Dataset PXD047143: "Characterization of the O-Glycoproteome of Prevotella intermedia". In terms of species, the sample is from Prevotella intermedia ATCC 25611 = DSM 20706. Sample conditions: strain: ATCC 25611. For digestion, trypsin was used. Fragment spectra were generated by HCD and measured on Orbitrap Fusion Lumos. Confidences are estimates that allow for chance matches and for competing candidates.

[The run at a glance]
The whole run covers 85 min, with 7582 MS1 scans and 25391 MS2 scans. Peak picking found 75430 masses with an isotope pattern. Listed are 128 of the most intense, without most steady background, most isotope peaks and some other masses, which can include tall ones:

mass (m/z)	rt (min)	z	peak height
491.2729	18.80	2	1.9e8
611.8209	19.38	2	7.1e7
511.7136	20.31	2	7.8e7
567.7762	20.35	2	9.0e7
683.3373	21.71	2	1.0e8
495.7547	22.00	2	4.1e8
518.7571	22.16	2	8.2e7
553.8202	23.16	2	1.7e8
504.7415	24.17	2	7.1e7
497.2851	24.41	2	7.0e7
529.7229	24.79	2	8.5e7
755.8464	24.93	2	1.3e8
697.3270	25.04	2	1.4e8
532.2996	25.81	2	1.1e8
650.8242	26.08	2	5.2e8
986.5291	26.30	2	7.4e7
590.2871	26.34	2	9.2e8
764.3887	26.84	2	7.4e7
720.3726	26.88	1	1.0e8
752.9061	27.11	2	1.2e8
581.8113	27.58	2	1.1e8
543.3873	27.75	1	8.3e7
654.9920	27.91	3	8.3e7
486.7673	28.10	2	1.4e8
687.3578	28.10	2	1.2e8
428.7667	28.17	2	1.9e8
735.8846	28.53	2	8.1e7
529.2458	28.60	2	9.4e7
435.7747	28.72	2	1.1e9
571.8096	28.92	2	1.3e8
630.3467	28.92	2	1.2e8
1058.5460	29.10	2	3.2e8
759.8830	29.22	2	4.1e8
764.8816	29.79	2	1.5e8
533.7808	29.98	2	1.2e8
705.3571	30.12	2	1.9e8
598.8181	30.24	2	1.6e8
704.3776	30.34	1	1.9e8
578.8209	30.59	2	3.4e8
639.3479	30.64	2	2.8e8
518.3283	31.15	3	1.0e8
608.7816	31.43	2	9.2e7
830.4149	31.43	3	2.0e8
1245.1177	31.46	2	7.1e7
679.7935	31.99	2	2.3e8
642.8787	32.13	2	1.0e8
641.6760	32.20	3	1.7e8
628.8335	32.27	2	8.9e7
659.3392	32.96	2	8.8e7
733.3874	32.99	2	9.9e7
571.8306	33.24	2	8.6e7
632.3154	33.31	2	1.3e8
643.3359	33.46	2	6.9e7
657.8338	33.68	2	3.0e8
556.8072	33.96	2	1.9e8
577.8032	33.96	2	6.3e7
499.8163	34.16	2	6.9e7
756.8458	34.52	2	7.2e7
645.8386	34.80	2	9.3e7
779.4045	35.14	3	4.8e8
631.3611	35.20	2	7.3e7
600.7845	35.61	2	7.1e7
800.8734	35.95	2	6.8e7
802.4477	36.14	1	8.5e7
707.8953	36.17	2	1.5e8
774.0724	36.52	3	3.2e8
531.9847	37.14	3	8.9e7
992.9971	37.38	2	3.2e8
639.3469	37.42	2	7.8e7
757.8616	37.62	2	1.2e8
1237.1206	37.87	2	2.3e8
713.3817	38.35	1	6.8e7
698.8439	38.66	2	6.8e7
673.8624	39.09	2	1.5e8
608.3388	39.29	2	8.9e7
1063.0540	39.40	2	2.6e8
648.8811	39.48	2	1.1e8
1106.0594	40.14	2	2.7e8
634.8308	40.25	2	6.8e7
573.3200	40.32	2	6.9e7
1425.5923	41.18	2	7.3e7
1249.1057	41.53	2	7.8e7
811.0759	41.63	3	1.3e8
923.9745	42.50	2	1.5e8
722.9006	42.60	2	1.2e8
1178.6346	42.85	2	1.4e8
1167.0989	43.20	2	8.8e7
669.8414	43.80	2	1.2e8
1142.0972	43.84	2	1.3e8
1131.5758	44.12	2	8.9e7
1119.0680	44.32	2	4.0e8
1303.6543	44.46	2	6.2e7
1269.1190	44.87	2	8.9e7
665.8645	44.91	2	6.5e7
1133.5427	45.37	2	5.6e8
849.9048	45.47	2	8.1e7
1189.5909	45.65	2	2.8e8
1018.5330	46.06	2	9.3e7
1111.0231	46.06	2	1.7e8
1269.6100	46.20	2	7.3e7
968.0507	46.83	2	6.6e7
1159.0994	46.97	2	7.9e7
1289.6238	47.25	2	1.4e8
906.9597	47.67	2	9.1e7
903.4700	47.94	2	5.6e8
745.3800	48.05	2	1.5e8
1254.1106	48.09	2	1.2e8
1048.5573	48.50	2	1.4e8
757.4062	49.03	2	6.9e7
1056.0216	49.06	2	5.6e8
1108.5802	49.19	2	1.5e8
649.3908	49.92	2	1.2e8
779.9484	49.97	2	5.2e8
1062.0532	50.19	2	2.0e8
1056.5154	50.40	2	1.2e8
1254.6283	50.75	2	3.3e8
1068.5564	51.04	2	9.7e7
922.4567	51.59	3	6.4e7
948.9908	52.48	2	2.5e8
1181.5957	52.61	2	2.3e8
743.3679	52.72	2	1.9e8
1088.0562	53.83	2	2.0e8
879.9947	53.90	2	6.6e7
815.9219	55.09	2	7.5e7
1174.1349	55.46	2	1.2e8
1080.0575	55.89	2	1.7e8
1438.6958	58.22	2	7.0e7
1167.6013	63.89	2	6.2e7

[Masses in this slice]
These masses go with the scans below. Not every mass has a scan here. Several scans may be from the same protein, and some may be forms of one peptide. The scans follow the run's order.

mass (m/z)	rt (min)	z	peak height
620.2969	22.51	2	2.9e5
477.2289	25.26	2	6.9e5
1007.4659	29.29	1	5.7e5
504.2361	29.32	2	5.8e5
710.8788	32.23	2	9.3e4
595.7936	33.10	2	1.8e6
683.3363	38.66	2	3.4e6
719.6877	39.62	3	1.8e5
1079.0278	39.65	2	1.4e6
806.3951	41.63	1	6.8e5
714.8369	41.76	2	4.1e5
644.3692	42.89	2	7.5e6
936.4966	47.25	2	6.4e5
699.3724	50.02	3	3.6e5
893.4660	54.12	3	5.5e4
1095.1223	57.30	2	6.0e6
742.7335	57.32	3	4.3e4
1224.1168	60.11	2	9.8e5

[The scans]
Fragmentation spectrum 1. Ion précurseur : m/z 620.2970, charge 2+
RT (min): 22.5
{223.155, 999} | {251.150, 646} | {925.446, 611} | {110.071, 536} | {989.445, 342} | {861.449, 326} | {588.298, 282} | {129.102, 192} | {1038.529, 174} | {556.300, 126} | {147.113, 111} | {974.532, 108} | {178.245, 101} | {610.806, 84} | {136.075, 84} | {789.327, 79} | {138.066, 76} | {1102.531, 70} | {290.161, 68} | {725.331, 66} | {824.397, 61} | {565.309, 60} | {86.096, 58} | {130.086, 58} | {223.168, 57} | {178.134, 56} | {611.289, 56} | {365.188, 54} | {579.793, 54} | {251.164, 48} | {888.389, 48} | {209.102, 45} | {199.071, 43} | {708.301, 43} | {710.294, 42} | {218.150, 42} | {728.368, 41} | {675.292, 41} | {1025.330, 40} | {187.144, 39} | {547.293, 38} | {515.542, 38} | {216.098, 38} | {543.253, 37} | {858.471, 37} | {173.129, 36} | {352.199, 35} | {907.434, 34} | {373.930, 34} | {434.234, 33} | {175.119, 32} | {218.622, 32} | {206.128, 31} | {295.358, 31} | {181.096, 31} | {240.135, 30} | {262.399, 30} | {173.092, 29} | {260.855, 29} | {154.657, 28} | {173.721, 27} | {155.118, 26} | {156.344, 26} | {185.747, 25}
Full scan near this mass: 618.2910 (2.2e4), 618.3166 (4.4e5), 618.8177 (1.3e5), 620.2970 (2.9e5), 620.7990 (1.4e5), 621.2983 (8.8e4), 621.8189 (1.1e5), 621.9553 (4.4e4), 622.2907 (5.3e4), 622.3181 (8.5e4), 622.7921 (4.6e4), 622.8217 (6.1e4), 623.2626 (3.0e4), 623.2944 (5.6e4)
Peptide: HITVNYM(ox)M(ox)AK (prob. 99%)
From: Tyrosine--tRNA ligase (tyrS, A0A2D3LHY2)
Fragment annotation: immonium L/I 86.10, immonium H 110.07, y1-H2O 129.10, y1-NH3 130.09, immonium Y 136.08, y1 147.11, y2 218.15, a2 223.16, b2 251.15, b3 352.20, y3 365.19, y9-NH3++ 543.25, b5-H2O 547.29, b5 565.31, p-CH4SO++ 588.30, p-H2O++ 611.29, y5 675.29, y6-CH4SO 725.33, b6 728.37, y6 789.33, y7-CH4SO 824.40, y7 888.39, y8-CH4SO 925.45, y8 989.45, y9-CH4SO 1038.53, y9 1102.53

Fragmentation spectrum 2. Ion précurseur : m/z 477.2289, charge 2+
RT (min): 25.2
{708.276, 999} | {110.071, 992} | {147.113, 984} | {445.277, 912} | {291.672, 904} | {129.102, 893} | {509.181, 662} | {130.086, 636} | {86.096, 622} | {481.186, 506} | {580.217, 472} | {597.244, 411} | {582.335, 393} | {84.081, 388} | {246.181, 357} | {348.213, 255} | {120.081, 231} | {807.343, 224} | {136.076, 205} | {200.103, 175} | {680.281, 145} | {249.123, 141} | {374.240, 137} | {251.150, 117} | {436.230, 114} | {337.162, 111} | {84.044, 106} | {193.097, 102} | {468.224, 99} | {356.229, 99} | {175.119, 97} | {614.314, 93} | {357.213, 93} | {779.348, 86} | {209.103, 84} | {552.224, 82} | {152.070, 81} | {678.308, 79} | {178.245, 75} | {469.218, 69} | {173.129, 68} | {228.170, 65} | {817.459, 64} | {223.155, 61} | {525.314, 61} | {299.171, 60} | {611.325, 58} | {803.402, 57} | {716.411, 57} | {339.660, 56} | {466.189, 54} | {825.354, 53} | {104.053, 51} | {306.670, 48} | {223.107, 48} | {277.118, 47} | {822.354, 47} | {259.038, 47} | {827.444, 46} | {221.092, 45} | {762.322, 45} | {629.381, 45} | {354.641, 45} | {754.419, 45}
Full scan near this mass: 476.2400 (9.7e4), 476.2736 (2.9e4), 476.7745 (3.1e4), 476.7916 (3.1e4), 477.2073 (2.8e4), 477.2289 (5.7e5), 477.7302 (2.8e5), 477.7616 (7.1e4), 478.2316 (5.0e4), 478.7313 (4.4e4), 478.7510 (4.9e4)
Peptide: C(pyrocam)DLHAQVK (prob. 75%)
From: DNA-directed RNA polymerase subunit beta' (rpoC, A0A2G9IHY2), if the peptide is right
Fragment annotation: immonium Q-NH3 84.04, immonium K-NH3 84.08, immonium L/I 86.10, immonium H 110.07, y1-H2O 129.10, y1-NH3 130.09, y1 147.11, int(AQ) 200.10, int(HA) 209.10, int(LH-CO) 223.16, y2-H2O 228.17, y2 246.18, int(LH) 251.15, b2 259.04, y5++ 291.67, int(AQV) 299.17, int(HAQ) 337.16, y6++ 348.21, b6++ 354.64, y3-H2O 356.23, y3-NH3 357.21, y3 374.24, int(HAQV) 436.23, y4 445.28, p-H2O++ 468.22, a4 481.19, b4 509.18, a5 552.22, b5 580.22, y5 582.34, a6 680.28, b6 708.28, a7 779.35, b7 807.34

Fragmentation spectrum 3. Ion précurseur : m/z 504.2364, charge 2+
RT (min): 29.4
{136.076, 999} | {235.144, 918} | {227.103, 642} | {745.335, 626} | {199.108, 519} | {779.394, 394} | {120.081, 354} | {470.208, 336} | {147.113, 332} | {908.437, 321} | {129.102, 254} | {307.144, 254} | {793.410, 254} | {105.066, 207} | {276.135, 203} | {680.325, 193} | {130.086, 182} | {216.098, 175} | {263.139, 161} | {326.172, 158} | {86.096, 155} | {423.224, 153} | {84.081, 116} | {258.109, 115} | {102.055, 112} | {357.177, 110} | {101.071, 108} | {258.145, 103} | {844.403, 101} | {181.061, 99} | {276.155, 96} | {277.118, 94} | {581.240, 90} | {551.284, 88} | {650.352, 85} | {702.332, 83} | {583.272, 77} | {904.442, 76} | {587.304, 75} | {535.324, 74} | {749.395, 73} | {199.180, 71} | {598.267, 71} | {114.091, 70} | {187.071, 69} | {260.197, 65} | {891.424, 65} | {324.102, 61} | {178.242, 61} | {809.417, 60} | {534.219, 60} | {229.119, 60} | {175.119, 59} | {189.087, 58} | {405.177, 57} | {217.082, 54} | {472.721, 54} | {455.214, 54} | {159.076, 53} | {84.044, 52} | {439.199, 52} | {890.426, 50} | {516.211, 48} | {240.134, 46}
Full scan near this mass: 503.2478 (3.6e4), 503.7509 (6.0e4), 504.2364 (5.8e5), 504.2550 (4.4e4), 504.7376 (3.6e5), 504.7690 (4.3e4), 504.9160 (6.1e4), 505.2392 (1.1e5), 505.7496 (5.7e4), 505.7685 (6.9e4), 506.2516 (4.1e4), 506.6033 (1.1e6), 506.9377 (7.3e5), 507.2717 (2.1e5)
Peptide: YVFQYC(cam)K (prob. 99%)
From: DUF3737 domain-containing protein (CTM50_10025, A0A2D3ND25)
Fragment annotation: immonium Q-NH3 84.04, immonium K-NH3 84.08, immonium Q 101.07, immonium F 120.08, y1-H2O 129.10, y1-NH3 130.09, immonium Y 136.08, y1 147.11, a2 235.14, b2 263.14, int(FQ) 276.14, y2 307.14, int(YC(cam)) 324.10, int(FQY) 439.20, y3 470.21, y4-NH3 581.24, y4 598.27, y5 745.34, y6 844.40

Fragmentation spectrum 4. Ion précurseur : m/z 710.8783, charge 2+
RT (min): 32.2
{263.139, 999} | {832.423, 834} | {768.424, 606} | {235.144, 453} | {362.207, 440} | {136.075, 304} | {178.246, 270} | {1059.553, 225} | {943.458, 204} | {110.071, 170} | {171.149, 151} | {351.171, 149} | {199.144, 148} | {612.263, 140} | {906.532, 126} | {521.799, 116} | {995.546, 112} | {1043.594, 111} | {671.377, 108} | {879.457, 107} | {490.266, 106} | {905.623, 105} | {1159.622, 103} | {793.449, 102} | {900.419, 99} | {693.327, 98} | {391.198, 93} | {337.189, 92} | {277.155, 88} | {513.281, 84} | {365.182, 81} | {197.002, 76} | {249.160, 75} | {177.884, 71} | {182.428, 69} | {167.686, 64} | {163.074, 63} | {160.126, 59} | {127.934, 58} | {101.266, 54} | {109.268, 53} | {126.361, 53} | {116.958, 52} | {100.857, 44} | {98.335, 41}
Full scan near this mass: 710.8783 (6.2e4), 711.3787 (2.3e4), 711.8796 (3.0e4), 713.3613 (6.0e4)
Peptide: YVVVQPGVVEGM(ox)K (prob. 90%)
From: DNA-directed RNA polymerase subunit beta' (rpoC, A0A2G9IHY2)
Fragment annotation: immonium Y 136.08, int(VV-CO) 171.15, int(VV) 199.14, a2 235.14, b2 263.14, y3 351.17, b3 362.21, y7-CH4SO 671.38, y8-CH4SO 768.42, y8 832.42, y9-NH3 943.46, y10-CH4SO 995.55, y10 1059.55

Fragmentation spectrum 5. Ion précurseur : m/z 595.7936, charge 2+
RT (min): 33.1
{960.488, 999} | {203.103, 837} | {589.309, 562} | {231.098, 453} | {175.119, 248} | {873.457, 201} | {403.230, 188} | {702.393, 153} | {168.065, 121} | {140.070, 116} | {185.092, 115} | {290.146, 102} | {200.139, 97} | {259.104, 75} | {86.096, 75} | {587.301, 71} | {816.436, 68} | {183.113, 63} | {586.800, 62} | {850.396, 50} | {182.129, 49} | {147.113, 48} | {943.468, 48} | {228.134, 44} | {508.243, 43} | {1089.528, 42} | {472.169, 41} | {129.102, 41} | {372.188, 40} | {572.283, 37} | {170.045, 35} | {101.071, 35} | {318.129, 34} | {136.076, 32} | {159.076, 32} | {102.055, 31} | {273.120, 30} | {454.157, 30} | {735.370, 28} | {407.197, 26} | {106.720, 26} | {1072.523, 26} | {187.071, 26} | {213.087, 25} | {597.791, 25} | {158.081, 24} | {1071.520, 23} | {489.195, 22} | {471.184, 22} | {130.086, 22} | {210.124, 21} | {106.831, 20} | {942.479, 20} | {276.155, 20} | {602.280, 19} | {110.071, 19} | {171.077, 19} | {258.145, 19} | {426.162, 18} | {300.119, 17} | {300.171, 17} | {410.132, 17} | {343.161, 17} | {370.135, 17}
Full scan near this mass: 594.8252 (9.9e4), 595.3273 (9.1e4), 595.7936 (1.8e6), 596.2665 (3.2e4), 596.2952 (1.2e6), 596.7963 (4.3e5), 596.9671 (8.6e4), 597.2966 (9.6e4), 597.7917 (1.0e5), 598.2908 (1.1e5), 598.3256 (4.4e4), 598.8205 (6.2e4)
Peptide: TESGNIWLDR (prob. 99%)
From: Tyrosine--tRNA ligase (tyrS, A0A2D3LHY2)
Fragment annotation: immonium L/I 86.10, immonium E 102.06, y1 175.12, int(NI-CO) 200.14, a2 203.10, b2-H2O 213.09, int(NI) 228.13, b2 231.10, int(SGN) 259.10, y2-NH3 273.12, y2 290.15, b3-H2O 300.12, int(IW) 300.17, b3 318.13, int(SGNI) 372.19, y3 403.23, b5-H2O 471.18, b5-NH3 472.17, b5 489.20, y4-NH3 572.28, y4 589.31, b6 602.28, y5 702.39, y6 816.44, y7 873.46, y8-H2O 942.48, y8-NH3 943.47, y8 960.49, y9-H2O 1071.52, y9-H2O isotope 1072.52, y9 1089.53

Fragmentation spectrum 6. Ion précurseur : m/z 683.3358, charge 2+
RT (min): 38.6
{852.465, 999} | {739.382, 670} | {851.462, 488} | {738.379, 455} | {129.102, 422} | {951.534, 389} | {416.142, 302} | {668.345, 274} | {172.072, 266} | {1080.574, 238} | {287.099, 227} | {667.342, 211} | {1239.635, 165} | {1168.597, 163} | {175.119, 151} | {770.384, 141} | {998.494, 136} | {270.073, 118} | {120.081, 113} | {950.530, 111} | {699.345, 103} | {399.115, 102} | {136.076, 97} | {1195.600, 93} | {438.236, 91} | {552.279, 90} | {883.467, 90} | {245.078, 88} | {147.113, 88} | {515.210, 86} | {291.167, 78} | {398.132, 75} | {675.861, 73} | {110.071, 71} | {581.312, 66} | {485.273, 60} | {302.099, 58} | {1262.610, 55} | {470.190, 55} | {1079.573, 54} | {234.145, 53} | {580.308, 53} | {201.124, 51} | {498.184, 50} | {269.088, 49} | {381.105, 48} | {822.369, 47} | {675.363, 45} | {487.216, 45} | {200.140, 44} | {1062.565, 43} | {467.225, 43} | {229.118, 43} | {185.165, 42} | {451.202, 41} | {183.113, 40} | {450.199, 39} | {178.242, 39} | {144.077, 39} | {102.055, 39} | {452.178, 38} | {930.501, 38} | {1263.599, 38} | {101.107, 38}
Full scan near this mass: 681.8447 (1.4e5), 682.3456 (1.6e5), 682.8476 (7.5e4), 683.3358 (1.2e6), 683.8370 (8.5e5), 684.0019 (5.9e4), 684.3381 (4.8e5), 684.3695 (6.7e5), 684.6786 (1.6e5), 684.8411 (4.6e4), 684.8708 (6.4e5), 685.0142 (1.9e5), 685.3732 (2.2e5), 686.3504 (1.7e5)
Peptide: NGDEVIASLYER (prob. 99%)
From: DNA-directed RNA polymerase subunit beta' (rpoC, A0A2G9IHY2)
Fragment annotation: immonium E 102.06, immonium Y 136.08, a2 144.08, b2 172.07, y1 175.12, b3-H2O 269.09, b3-NH3 270.07, b3 287.10, int(GDE) 302.10, b4-H2O 398.13, b4-NH3 399.12, b4 416.14, y3-NH3 450.20, y3 467.23, a5 487.22, b5-NH3 498.18, b5 515.21, y4 580.31, y5 667.34, y6 738.38, y7 851.46, y8 950.53, y9 1079.57

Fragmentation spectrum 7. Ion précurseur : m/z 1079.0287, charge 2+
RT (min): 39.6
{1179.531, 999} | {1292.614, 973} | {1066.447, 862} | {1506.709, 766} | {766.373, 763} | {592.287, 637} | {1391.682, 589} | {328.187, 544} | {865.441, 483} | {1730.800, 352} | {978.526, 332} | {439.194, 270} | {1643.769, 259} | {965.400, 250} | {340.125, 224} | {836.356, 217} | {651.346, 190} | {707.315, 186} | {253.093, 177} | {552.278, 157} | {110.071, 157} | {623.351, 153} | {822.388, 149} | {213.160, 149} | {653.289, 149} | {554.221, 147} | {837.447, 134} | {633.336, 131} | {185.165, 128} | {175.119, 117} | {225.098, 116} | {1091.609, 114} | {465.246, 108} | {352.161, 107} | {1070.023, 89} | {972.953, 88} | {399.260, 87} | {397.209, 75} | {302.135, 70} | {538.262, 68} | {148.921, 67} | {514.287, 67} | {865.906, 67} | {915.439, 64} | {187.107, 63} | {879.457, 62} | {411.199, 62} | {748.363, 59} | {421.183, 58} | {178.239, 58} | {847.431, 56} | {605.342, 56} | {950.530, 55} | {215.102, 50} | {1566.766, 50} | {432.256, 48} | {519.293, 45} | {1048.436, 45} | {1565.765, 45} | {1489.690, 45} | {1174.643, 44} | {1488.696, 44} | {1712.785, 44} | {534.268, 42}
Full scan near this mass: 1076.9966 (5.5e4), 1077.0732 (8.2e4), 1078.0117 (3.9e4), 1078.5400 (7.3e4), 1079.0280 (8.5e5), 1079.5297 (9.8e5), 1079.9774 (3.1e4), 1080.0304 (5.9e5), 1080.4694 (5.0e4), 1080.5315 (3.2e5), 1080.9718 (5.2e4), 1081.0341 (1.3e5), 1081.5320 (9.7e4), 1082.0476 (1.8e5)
Peptide: LVDVSHDVIITEEDC(cam)GSLR (prob. 99%)
From: DNA-directed RNA polymerase subunit beta' (rpoC, A0A2G9IHY2)
Fragment annotation: immonium H 110.07, y1 175.12, a2 185.17, int(VS) 187.11, b2 213.16, int(VD) 215.10, int(SH) 225.10, int(HD) 253.09, int(DVS) 302.14, b3 328.19, int(SHD) 340.13, int(HDV) 352.16, y4 432.26, int(DVSH) 439.19, int(HDVI) 465.25, b5 514.29, y5 592.29, a6 623.35, b6-H2O 633.34, b6 651.35, y6 707.32, b7-H2O 748.36, b7 766.37, y14++ 822.39, y7 836.36, a8 837.45, b8-H2O 847.43, b8 865.44, y15++ 865.91, y16++ 915.44, a9 950.53, y8 965.40, y17++ 972.95, b9 978.53, y9-H2O 1048.44, y9 1066.45, p-H2O++ 1070.02, b10 1091.61, b11-H2O 1174.64, y10 1179.53, y11 1292.61, y12 1391.68, y13-H2O 1488.70, y13-NH3 1489.69, y13 1506.71, b14 1565.77, b14 isotope 1566.77, y14 1643.77, y15-H2O 1712.79, y15 1730.80

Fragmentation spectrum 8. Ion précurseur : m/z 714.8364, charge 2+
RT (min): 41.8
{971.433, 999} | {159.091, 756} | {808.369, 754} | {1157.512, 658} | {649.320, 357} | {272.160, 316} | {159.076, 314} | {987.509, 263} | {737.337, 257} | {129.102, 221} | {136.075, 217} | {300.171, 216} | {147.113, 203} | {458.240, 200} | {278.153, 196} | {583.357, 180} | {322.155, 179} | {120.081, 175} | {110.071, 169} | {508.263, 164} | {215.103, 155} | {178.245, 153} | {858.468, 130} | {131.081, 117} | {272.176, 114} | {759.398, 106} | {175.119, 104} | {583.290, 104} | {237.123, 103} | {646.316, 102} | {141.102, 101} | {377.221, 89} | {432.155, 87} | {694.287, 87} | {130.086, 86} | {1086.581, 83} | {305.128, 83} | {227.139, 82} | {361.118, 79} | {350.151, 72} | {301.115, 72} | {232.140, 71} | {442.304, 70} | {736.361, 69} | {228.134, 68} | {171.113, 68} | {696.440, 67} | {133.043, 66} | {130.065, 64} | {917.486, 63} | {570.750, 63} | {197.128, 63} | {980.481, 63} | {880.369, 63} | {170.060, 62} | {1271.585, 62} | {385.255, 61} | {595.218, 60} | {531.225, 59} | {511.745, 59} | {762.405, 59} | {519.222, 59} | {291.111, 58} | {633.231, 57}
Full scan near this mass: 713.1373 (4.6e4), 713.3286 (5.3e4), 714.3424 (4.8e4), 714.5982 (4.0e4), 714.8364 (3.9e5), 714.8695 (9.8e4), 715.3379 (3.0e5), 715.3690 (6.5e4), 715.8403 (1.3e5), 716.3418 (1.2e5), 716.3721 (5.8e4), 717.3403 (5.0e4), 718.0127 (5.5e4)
Peptide: SAIWYANDMVMK (prob. 99%)
From: DUF3737 domain-containing protein (CTM50_10025, A0A2D3ND25)
Fragment annotation: y1-H2O 129.10, y1-NH3 130.09, a2 131.08, immonium Y 136.08, y1 147.11, b2 159.08, immonium W 159.09, b3 272.16, int(IW-CO) 272.18, y2 278.15, int(IW) 300.17, int(AND) 301.12, int(WY-CO) 322.16, int(WY) 350.15, int(NDM) 361.12, y3 377.22, int(ANDM) 432.16, b4 458.24, y4 508.26, y9-NH3++ 570.75, y6 737.34, y7 808.37, y8 971.43, y9 1157.51

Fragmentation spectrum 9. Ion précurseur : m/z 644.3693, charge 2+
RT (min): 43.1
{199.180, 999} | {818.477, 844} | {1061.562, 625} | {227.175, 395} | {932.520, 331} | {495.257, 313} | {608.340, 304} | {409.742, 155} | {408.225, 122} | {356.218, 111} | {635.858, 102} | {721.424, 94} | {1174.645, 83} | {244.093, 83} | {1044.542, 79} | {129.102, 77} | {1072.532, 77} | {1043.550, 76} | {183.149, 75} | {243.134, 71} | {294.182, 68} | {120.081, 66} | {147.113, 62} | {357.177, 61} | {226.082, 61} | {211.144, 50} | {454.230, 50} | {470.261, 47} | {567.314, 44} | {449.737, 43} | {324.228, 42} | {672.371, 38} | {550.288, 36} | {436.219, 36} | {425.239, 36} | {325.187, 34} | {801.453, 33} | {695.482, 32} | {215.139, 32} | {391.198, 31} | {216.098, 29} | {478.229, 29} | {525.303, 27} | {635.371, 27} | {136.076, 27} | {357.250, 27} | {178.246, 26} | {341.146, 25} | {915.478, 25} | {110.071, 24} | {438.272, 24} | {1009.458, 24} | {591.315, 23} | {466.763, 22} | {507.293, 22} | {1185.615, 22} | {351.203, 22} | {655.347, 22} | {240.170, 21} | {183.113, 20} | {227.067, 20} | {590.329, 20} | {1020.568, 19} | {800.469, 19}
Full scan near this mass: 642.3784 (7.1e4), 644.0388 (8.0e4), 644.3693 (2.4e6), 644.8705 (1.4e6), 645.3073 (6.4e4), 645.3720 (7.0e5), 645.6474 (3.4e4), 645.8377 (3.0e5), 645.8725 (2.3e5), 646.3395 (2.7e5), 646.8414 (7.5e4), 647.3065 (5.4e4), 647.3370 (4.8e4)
Peptide: IIENPILSNFK (prob. 99%)
From: DNA-directed RNA polymerase subunit beta' (rpoC, A0A2G9IHY2)
Fragment annotation: immonium F 120.08, y1-H2O 129.10, y1 147.11, int(PI-CO) 183.15, a2 199.18, int(PI) 211.14, int(IE-CO) 215.14, int(EN-CO) 216.10, int(EN-H2O) 226.08, b2 227.18, int(IE) 243.13, int(EN) 244.09, y2 294.18, int(PIL) 324.23, int(NPI) 325.19, int(ENP) 341.15, b3 356.22, int(IEN) 357.18, y3-NH3 391.20, y3 408.23, y7++ 409.74, int(NPIL) 438.27, int(IENP) 454.23, y8++ 466.76, b4 470.26, y4-NH3 478.23, y4 495.26, int(PILSN) 525.30, b5-NH3 550.29, b5 567.31, y5-H2O 590.33, y5-NH3 591.32, y5 608.34, p-NH3++ 635.86, int(PILSNF) 672.37, y6 721.42, y7-H2O 800.47, y7-NH3 801.45, y7 818.48, y8 932.52, y9-H2O 1043.55, y9-NH3 1044.54, y9 1061.56, y10 1174.65

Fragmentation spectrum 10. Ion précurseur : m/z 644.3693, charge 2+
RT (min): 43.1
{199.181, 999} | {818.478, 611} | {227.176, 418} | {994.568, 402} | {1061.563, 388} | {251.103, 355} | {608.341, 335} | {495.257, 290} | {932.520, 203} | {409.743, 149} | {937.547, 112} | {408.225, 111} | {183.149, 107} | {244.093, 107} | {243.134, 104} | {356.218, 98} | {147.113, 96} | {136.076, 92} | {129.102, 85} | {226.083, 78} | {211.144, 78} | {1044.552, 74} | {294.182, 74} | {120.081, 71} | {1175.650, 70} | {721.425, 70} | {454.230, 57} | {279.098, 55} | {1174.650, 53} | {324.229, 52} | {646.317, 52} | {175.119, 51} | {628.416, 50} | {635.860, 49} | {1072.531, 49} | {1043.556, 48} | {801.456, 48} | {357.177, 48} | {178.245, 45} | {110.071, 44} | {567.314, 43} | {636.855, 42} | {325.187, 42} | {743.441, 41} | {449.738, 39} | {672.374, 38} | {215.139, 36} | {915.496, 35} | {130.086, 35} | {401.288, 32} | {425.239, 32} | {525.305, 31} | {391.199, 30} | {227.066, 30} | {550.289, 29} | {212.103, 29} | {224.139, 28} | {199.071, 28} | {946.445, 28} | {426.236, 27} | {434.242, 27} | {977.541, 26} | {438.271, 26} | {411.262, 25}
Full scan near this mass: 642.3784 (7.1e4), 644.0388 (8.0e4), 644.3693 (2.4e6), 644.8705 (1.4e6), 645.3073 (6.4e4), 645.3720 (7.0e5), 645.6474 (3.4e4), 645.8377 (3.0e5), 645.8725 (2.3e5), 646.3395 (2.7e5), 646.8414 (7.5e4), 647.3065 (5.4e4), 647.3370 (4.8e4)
The same precursor as scan 9 and at about the same time. Recurring here: that scan's y4, y5, y6, y7, y7++, y8, y9 and y10.
Peptide: IIENPILSNFK (prob. 99%)
From: DNA-directed RNA polymerase subunit beta' (rpoC, A0A2G9IHY2)
Fragment annotation: immonium F 120.08, y1-H2O 129.10, y1-NH3 130.09, y1 147.11, int(PI-CO) 183.15, a2 199.18, int(PI) 211.14, int(NP) 212.10, int(IE-CO) 215.14, int(EN-H2O) 226.08, b2 227.18, int(IE) 243.13, int(EN) 244.09, y2 294.18, int(PIL) 324.23, int(NPI) 325.19, b3 356.22, int(IEN) 357.18, y3-NH3 391.20, y3 408.23, y7++ 409.74, int(PILS) 411.26, int(NPIL) 438.27, int(IENP) 454.23, y4 495.26, int(PILSN) 525.31, b5-NH3 550.29, b5 567.31, y5 608.34, p-NH3++ 635.86, int(PILSNF) 672.37, y6 721.43, y7-NH3 801.46, y7 818.48, y8-NH3 915.50, y8 932.52, b9-NH3 977.54, y9-H2O 1043.56, y9 1061.56, y10 1174.65, y10 isotope 1175.65

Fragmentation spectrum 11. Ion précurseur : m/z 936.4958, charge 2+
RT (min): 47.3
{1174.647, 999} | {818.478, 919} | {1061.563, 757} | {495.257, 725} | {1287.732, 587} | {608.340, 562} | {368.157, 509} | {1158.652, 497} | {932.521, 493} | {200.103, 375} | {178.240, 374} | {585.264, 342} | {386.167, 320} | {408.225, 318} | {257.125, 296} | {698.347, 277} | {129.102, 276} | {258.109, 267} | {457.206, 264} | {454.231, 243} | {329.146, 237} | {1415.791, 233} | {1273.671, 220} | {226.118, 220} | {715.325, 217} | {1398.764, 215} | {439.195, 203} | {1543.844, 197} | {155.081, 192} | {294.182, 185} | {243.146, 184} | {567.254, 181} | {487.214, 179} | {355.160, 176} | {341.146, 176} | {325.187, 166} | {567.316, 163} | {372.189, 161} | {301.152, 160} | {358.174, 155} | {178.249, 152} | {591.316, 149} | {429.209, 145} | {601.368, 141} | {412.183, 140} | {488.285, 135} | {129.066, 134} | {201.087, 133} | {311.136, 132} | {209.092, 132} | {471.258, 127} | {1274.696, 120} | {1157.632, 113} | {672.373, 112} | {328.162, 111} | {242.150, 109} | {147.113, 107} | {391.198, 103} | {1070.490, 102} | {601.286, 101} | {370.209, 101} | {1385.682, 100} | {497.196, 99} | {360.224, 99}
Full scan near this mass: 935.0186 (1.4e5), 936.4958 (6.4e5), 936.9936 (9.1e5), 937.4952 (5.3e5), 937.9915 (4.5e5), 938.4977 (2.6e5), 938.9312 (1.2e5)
Relative to scan 9, this peptide measures about 584.25 Da heavier. Shared peaks include scan 9's y2, y3, y4, y5, y7, y8, y9 and y10.
Peptide: AGAEGAQIIENPILSNFK (prob. 99%)
From: DNA-directed RNA polymerase subunit beta' (rpoC, A0A2G9IHY2)
Fragment annotation: b2 129.07, y1-H2O 129.10, y1 147.11, b3 200.10, int(AE) 201.09, int(QI) 242.15, int(GAQ) 257.13, int(GAE) 258.11, y2 294.18, a4 301.15, b4-H2O 311.14, int(NPI) 325.19, b4 329.15, int(ENP) 341.15, a5 358.17, b5-H2O 368.16, int(GAQI) 370.21, b5 386.17, y3-NH3 391.20, y3 408.23, a6 429.21, b6-H2O 439.20, int(IENP) 454.23, b6 457.21, y4 495.26, b7-H2O 567.25, b7 585.26, y5-NH3 591.32, y5 608.34, int(PILSNF) 672.37, b8 698.35, y7 818.48, y8 932.52, y9 1061.56, y10 1174.65, y11 1287.73, y12-NH3 1398.76, y12 1415.79, y14 1543.84

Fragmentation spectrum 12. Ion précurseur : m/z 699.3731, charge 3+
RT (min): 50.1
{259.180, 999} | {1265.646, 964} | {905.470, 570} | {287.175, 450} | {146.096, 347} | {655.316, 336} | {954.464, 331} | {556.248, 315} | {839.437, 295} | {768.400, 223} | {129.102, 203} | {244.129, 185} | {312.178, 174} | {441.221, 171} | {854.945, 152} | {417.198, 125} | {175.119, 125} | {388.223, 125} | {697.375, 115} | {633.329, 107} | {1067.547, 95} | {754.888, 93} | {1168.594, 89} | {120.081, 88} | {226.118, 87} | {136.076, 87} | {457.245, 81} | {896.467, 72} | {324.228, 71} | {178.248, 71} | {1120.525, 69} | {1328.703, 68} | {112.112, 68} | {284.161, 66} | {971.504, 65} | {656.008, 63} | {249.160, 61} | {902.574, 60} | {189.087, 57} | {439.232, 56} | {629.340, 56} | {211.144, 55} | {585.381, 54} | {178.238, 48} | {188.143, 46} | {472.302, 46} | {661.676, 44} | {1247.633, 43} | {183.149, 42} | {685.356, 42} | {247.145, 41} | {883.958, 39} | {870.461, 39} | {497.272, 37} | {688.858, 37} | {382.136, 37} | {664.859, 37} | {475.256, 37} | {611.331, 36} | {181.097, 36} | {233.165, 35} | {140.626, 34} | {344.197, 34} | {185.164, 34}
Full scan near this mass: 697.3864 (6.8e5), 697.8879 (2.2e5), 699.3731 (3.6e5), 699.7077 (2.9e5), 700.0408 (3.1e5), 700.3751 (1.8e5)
Peptide: (+26)-IFTSLDKPTIDALVDEHR (prob. 85%)
From: Tyrosine--tRNA ligase (tyrS, A0A2D3LHY2)
Fragment annotation: a1 112.11, immonium F 120.08, y1 175.12, int(TS) 189.09, int(DK) 244.13, a2 259.18, b2 287.18, y2 312.18, int(DEH) 382.14, b3 388.22, int(TSLD) 417.20, y3 441.22, b4-H2O 457.25, b4 475.26, y4 556.25, b11++ 629.34, y11++ 633.33, y5 655.32, b12++ 664.86, b6-H2O 685.36, y12-NH3++ 688.86, y12++ 697.38, y13++ 754.89, y6 768.40, y7 839.44, y15++ 854.95, b16-H2O++ 883.96, y16-H2O++ 896.47, y16++ 905.47, y8 954.46, y9 1067.55, y10 1168.59, y11-H2O 1247.63, y11 1265.65, b12 1328.70

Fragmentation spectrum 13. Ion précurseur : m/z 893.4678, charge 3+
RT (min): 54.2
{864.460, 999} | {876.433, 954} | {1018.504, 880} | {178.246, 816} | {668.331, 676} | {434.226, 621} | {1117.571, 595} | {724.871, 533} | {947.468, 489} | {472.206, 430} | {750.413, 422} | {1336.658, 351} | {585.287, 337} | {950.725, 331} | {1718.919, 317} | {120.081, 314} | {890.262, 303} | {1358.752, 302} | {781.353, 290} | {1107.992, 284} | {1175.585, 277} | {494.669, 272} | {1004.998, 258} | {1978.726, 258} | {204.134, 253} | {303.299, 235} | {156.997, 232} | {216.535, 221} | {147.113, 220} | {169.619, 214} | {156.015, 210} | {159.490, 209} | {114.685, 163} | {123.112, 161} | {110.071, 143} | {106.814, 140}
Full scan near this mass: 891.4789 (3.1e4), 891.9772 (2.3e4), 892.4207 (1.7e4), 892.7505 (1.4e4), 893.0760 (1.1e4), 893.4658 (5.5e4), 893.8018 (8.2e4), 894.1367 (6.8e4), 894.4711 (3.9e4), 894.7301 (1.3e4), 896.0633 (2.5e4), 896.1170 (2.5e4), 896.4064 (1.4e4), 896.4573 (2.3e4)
Peptide: VSVHDVINPSTGELIVAAGEEITEAK (prob. 90%)
From: a variant or close relative of DNA-directed RNA polymerase subunit beta' (rpoC, A0A2G9IHY2)
Fragment annotation: immonium H 110.07, y1 147.11, int(PSTGE) 472.21, int(PSTGEL) 585.29, b13++ 668.33, b14++ 724.87, b7 750.41, b8 864.46, y8 876.43, y9 947.47, y10 1018.50, y11 1117.57

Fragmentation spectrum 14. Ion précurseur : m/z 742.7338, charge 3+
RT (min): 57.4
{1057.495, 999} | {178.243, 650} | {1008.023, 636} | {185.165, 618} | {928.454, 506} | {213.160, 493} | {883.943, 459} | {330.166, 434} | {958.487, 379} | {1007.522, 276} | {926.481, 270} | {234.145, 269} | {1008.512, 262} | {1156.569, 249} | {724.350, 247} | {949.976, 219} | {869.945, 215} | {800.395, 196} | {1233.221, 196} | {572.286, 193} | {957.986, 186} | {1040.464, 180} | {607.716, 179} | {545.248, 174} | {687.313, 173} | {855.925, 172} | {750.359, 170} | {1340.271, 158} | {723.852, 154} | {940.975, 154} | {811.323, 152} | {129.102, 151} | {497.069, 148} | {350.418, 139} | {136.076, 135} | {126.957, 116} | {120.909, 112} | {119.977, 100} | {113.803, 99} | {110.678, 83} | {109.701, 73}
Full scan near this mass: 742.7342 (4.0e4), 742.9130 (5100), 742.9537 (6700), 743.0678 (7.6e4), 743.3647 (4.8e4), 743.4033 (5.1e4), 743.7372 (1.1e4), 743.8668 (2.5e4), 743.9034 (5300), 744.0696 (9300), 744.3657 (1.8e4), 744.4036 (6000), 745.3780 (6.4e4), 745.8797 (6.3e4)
Peptide: VIVNQIIPTEVGFFNGIISK plus a calcium ion in place of two protons (+37.947 Da), site not determined (prob. 30%)
From: DNA-directed RNA polymerase subunit beta' (rpoC, A0A2G9IHY2), if the peptide is right
Fragment annotation: y1-H2O 129.10, a2 185.17, b2 213.16, y2 234.15, y13++ 723.85, y13++ isotope 724.35, y17++ 957.99, y17++ isotope 958.49, y18++ 1007.52, y18++ isotope 1008.02

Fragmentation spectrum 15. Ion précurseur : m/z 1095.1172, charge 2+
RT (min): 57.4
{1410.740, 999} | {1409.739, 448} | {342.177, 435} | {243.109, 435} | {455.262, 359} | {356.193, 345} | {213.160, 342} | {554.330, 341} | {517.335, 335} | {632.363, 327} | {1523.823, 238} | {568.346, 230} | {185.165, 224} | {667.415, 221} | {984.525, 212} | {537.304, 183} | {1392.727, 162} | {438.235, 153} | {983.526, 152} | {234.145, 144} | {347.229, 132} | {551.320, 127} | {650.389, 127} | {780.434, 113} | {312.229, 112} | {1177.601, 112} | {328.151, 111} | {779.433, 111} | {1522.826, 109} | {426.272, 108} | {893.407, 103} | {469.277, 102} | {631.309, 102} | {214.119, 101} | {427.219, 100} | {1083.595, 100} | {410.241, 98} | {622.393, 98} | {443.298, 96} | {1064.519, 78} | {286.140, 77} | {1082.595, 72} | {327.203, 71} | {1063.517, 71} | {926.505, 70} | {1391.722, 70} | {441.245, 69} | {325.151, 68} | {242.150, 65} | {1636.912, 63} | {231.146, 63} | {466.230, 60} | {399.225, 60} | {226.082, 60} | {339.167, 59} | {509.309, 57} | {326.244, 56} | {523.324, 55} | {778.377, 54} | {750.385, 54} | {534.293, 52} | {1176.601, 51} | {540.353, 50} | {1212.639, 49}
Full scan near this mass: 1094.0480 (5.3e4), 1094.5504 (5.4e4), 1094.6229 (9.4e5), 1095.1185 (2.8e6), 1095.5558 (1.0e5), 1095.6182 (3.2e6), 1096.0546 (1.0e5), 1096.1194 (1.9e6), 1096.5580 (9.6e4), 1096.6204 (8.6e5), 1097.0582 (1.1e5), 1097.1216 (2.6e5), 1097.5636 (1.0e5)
Peptide: VIVNQIIPTEVGFFN(deam)GIISK (prob. 99%)
From: DNA-directed RNA polymerase subunit beta' (rpoC, A0A2G9IHY2)
Fragment annotation: a2 185.17, b2 213.16, y2 234.15, int(EVG) 286.14, b3 312.23, int(IVN) 327.20, int(PTE) 328.15, int(VNQ) 342.18, y3 347.23, int(NQI) 356.19, int(N(deam)GII) 399.23, b4 426.27, int(PTEV) 427.22, int(IVNQ) 455.26, int(NQII) 469.28, y5 517.34, b5-NH3 537.30, b5 554.33, int(PTEVGF) 631.31, y6 632.36, b6-NH3 650.39, b6 667.42, y7 779.43, y8 926.51, y9 983.53, y10 1082.60, y13-H2O 1391.72, y13 1409.74, y14 1522.83

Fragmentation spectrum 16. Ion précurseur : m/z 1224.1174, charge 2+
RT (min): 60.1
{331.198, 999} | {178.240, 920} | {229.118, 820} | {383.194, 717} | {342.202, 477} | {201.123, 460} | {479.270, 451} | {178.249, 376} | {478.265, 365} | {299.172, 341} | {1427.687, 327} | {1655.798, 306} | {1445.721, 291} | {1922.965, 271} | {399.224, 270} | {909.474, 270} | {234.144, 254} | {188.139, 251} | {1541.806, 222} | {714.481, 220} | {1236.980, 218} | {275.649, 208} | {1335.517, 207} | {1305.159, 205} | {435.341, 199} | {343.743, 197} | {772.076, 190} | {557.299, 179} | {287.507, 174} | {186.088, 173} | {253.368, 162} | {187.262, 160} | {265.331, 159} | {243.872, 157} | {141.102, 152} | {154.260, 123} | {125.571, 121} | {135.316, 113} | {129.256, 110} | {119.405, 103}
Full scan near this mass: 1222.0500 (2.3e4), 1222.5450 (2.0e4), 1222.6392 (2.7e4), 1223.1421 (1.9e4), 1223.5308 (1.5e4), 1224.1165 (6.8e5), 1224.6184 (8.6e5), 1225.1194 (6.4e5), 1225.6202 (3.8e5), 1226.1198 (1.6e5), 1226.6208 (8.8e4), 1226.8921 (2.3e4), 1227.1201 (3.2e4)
Peptide: DLLGQPAVDIFNQEGMQIFPSK (prob. 90%)
From: Tyrosine--tRNA ligase (tyrS, A0A2D3LHY2)
Fragment annotation: a2 201.12, b2 229.12, y2 234.14, int(LGQ) 299.17, y3 331.20, b3 342.20, int(PAVD) 383.19, b4 399.22, y4 478.27, b9 909.47

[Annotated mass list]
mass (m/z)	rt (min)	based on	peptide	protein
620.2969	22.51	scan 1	HITVNYM(ox)M(ox)AK	tyrS
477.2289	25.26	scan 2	C(pyrocam)DLHAQVK (uncertain)	rpoC, if the peptide is right
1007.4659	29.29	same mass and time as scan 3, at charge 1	YVFQYC(cam)K	DUF3737 domain-containing protein (A0A2D3ND25)
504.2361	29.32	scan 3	YVFQYC(cam)K	DUF3737 domain-containing protein (A0A2D3ND25)
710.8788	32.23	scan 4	YVVVQPGVVEGM(ox)K	rpoC
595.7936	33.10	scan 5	TESGNIWLDR	tyrS
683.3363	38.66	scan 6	NGDEVIASLYER	rpoC
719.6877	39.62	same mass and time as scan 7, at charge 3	LVDVSHDVIITEEDC(cam)GSLR	rpoC
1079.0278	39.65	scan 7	LVDVSHDVIITEEDC(cam)GSLR	rpoC
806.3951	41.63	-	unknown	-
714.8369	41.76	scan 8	SAIWYANDMVMK	DUF3737 domain-containing protein (A0A2D3ND25)
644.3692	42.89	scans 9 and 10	IIENPILSNFK	rpoC
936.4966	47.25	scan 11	AGAEGAQIIENPILSNFK	rpoC
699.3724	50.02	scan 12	(+26)-IFTSLDKPTIDALVDEHR	tyrS
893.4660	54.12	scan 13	VSVHDVINPSTGELIVAAGEEITEAK	a variant or close relative of rpoC
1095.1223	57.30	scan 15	VIVNQIIPTEVGFFN(deam)GIISK	rpoC
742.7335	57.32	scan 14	VIVNQIIPTEVGFFNGIISK and a calcium ion in place of two protons (+37.947 Da), position not fixed by the fragments (only a guess)	rpoC, if the peptide is right
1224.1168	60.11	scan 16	DLLGQPAVDIFNQEGMQIFPSK	tyrS

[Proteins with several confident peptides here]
- Scans 1, 5, 12 and 16: 4 peptides of Tyrosine--tRNA ligase (tyrS, A0A2D3LHY2). These scans cover residues 142-151, 239-248, 274-291 and 359-380 of its 432 residues.
- Scans 3 and 8: 2 peptides of DUF3737 domain-containing protein (CTM50_10025, A0A2D3ND25). These scans cover residues 73-84 and 151-157 of its 280 residues.
- Scans 4, 6, 7, 9, 10, 11, 13 and 15: 7 peptides of DNA-directed RNA polymerase subunit beta' (rpoC, A0A2G9IHY2) or of its close relatives. Scans 2 and 14 may belong here too.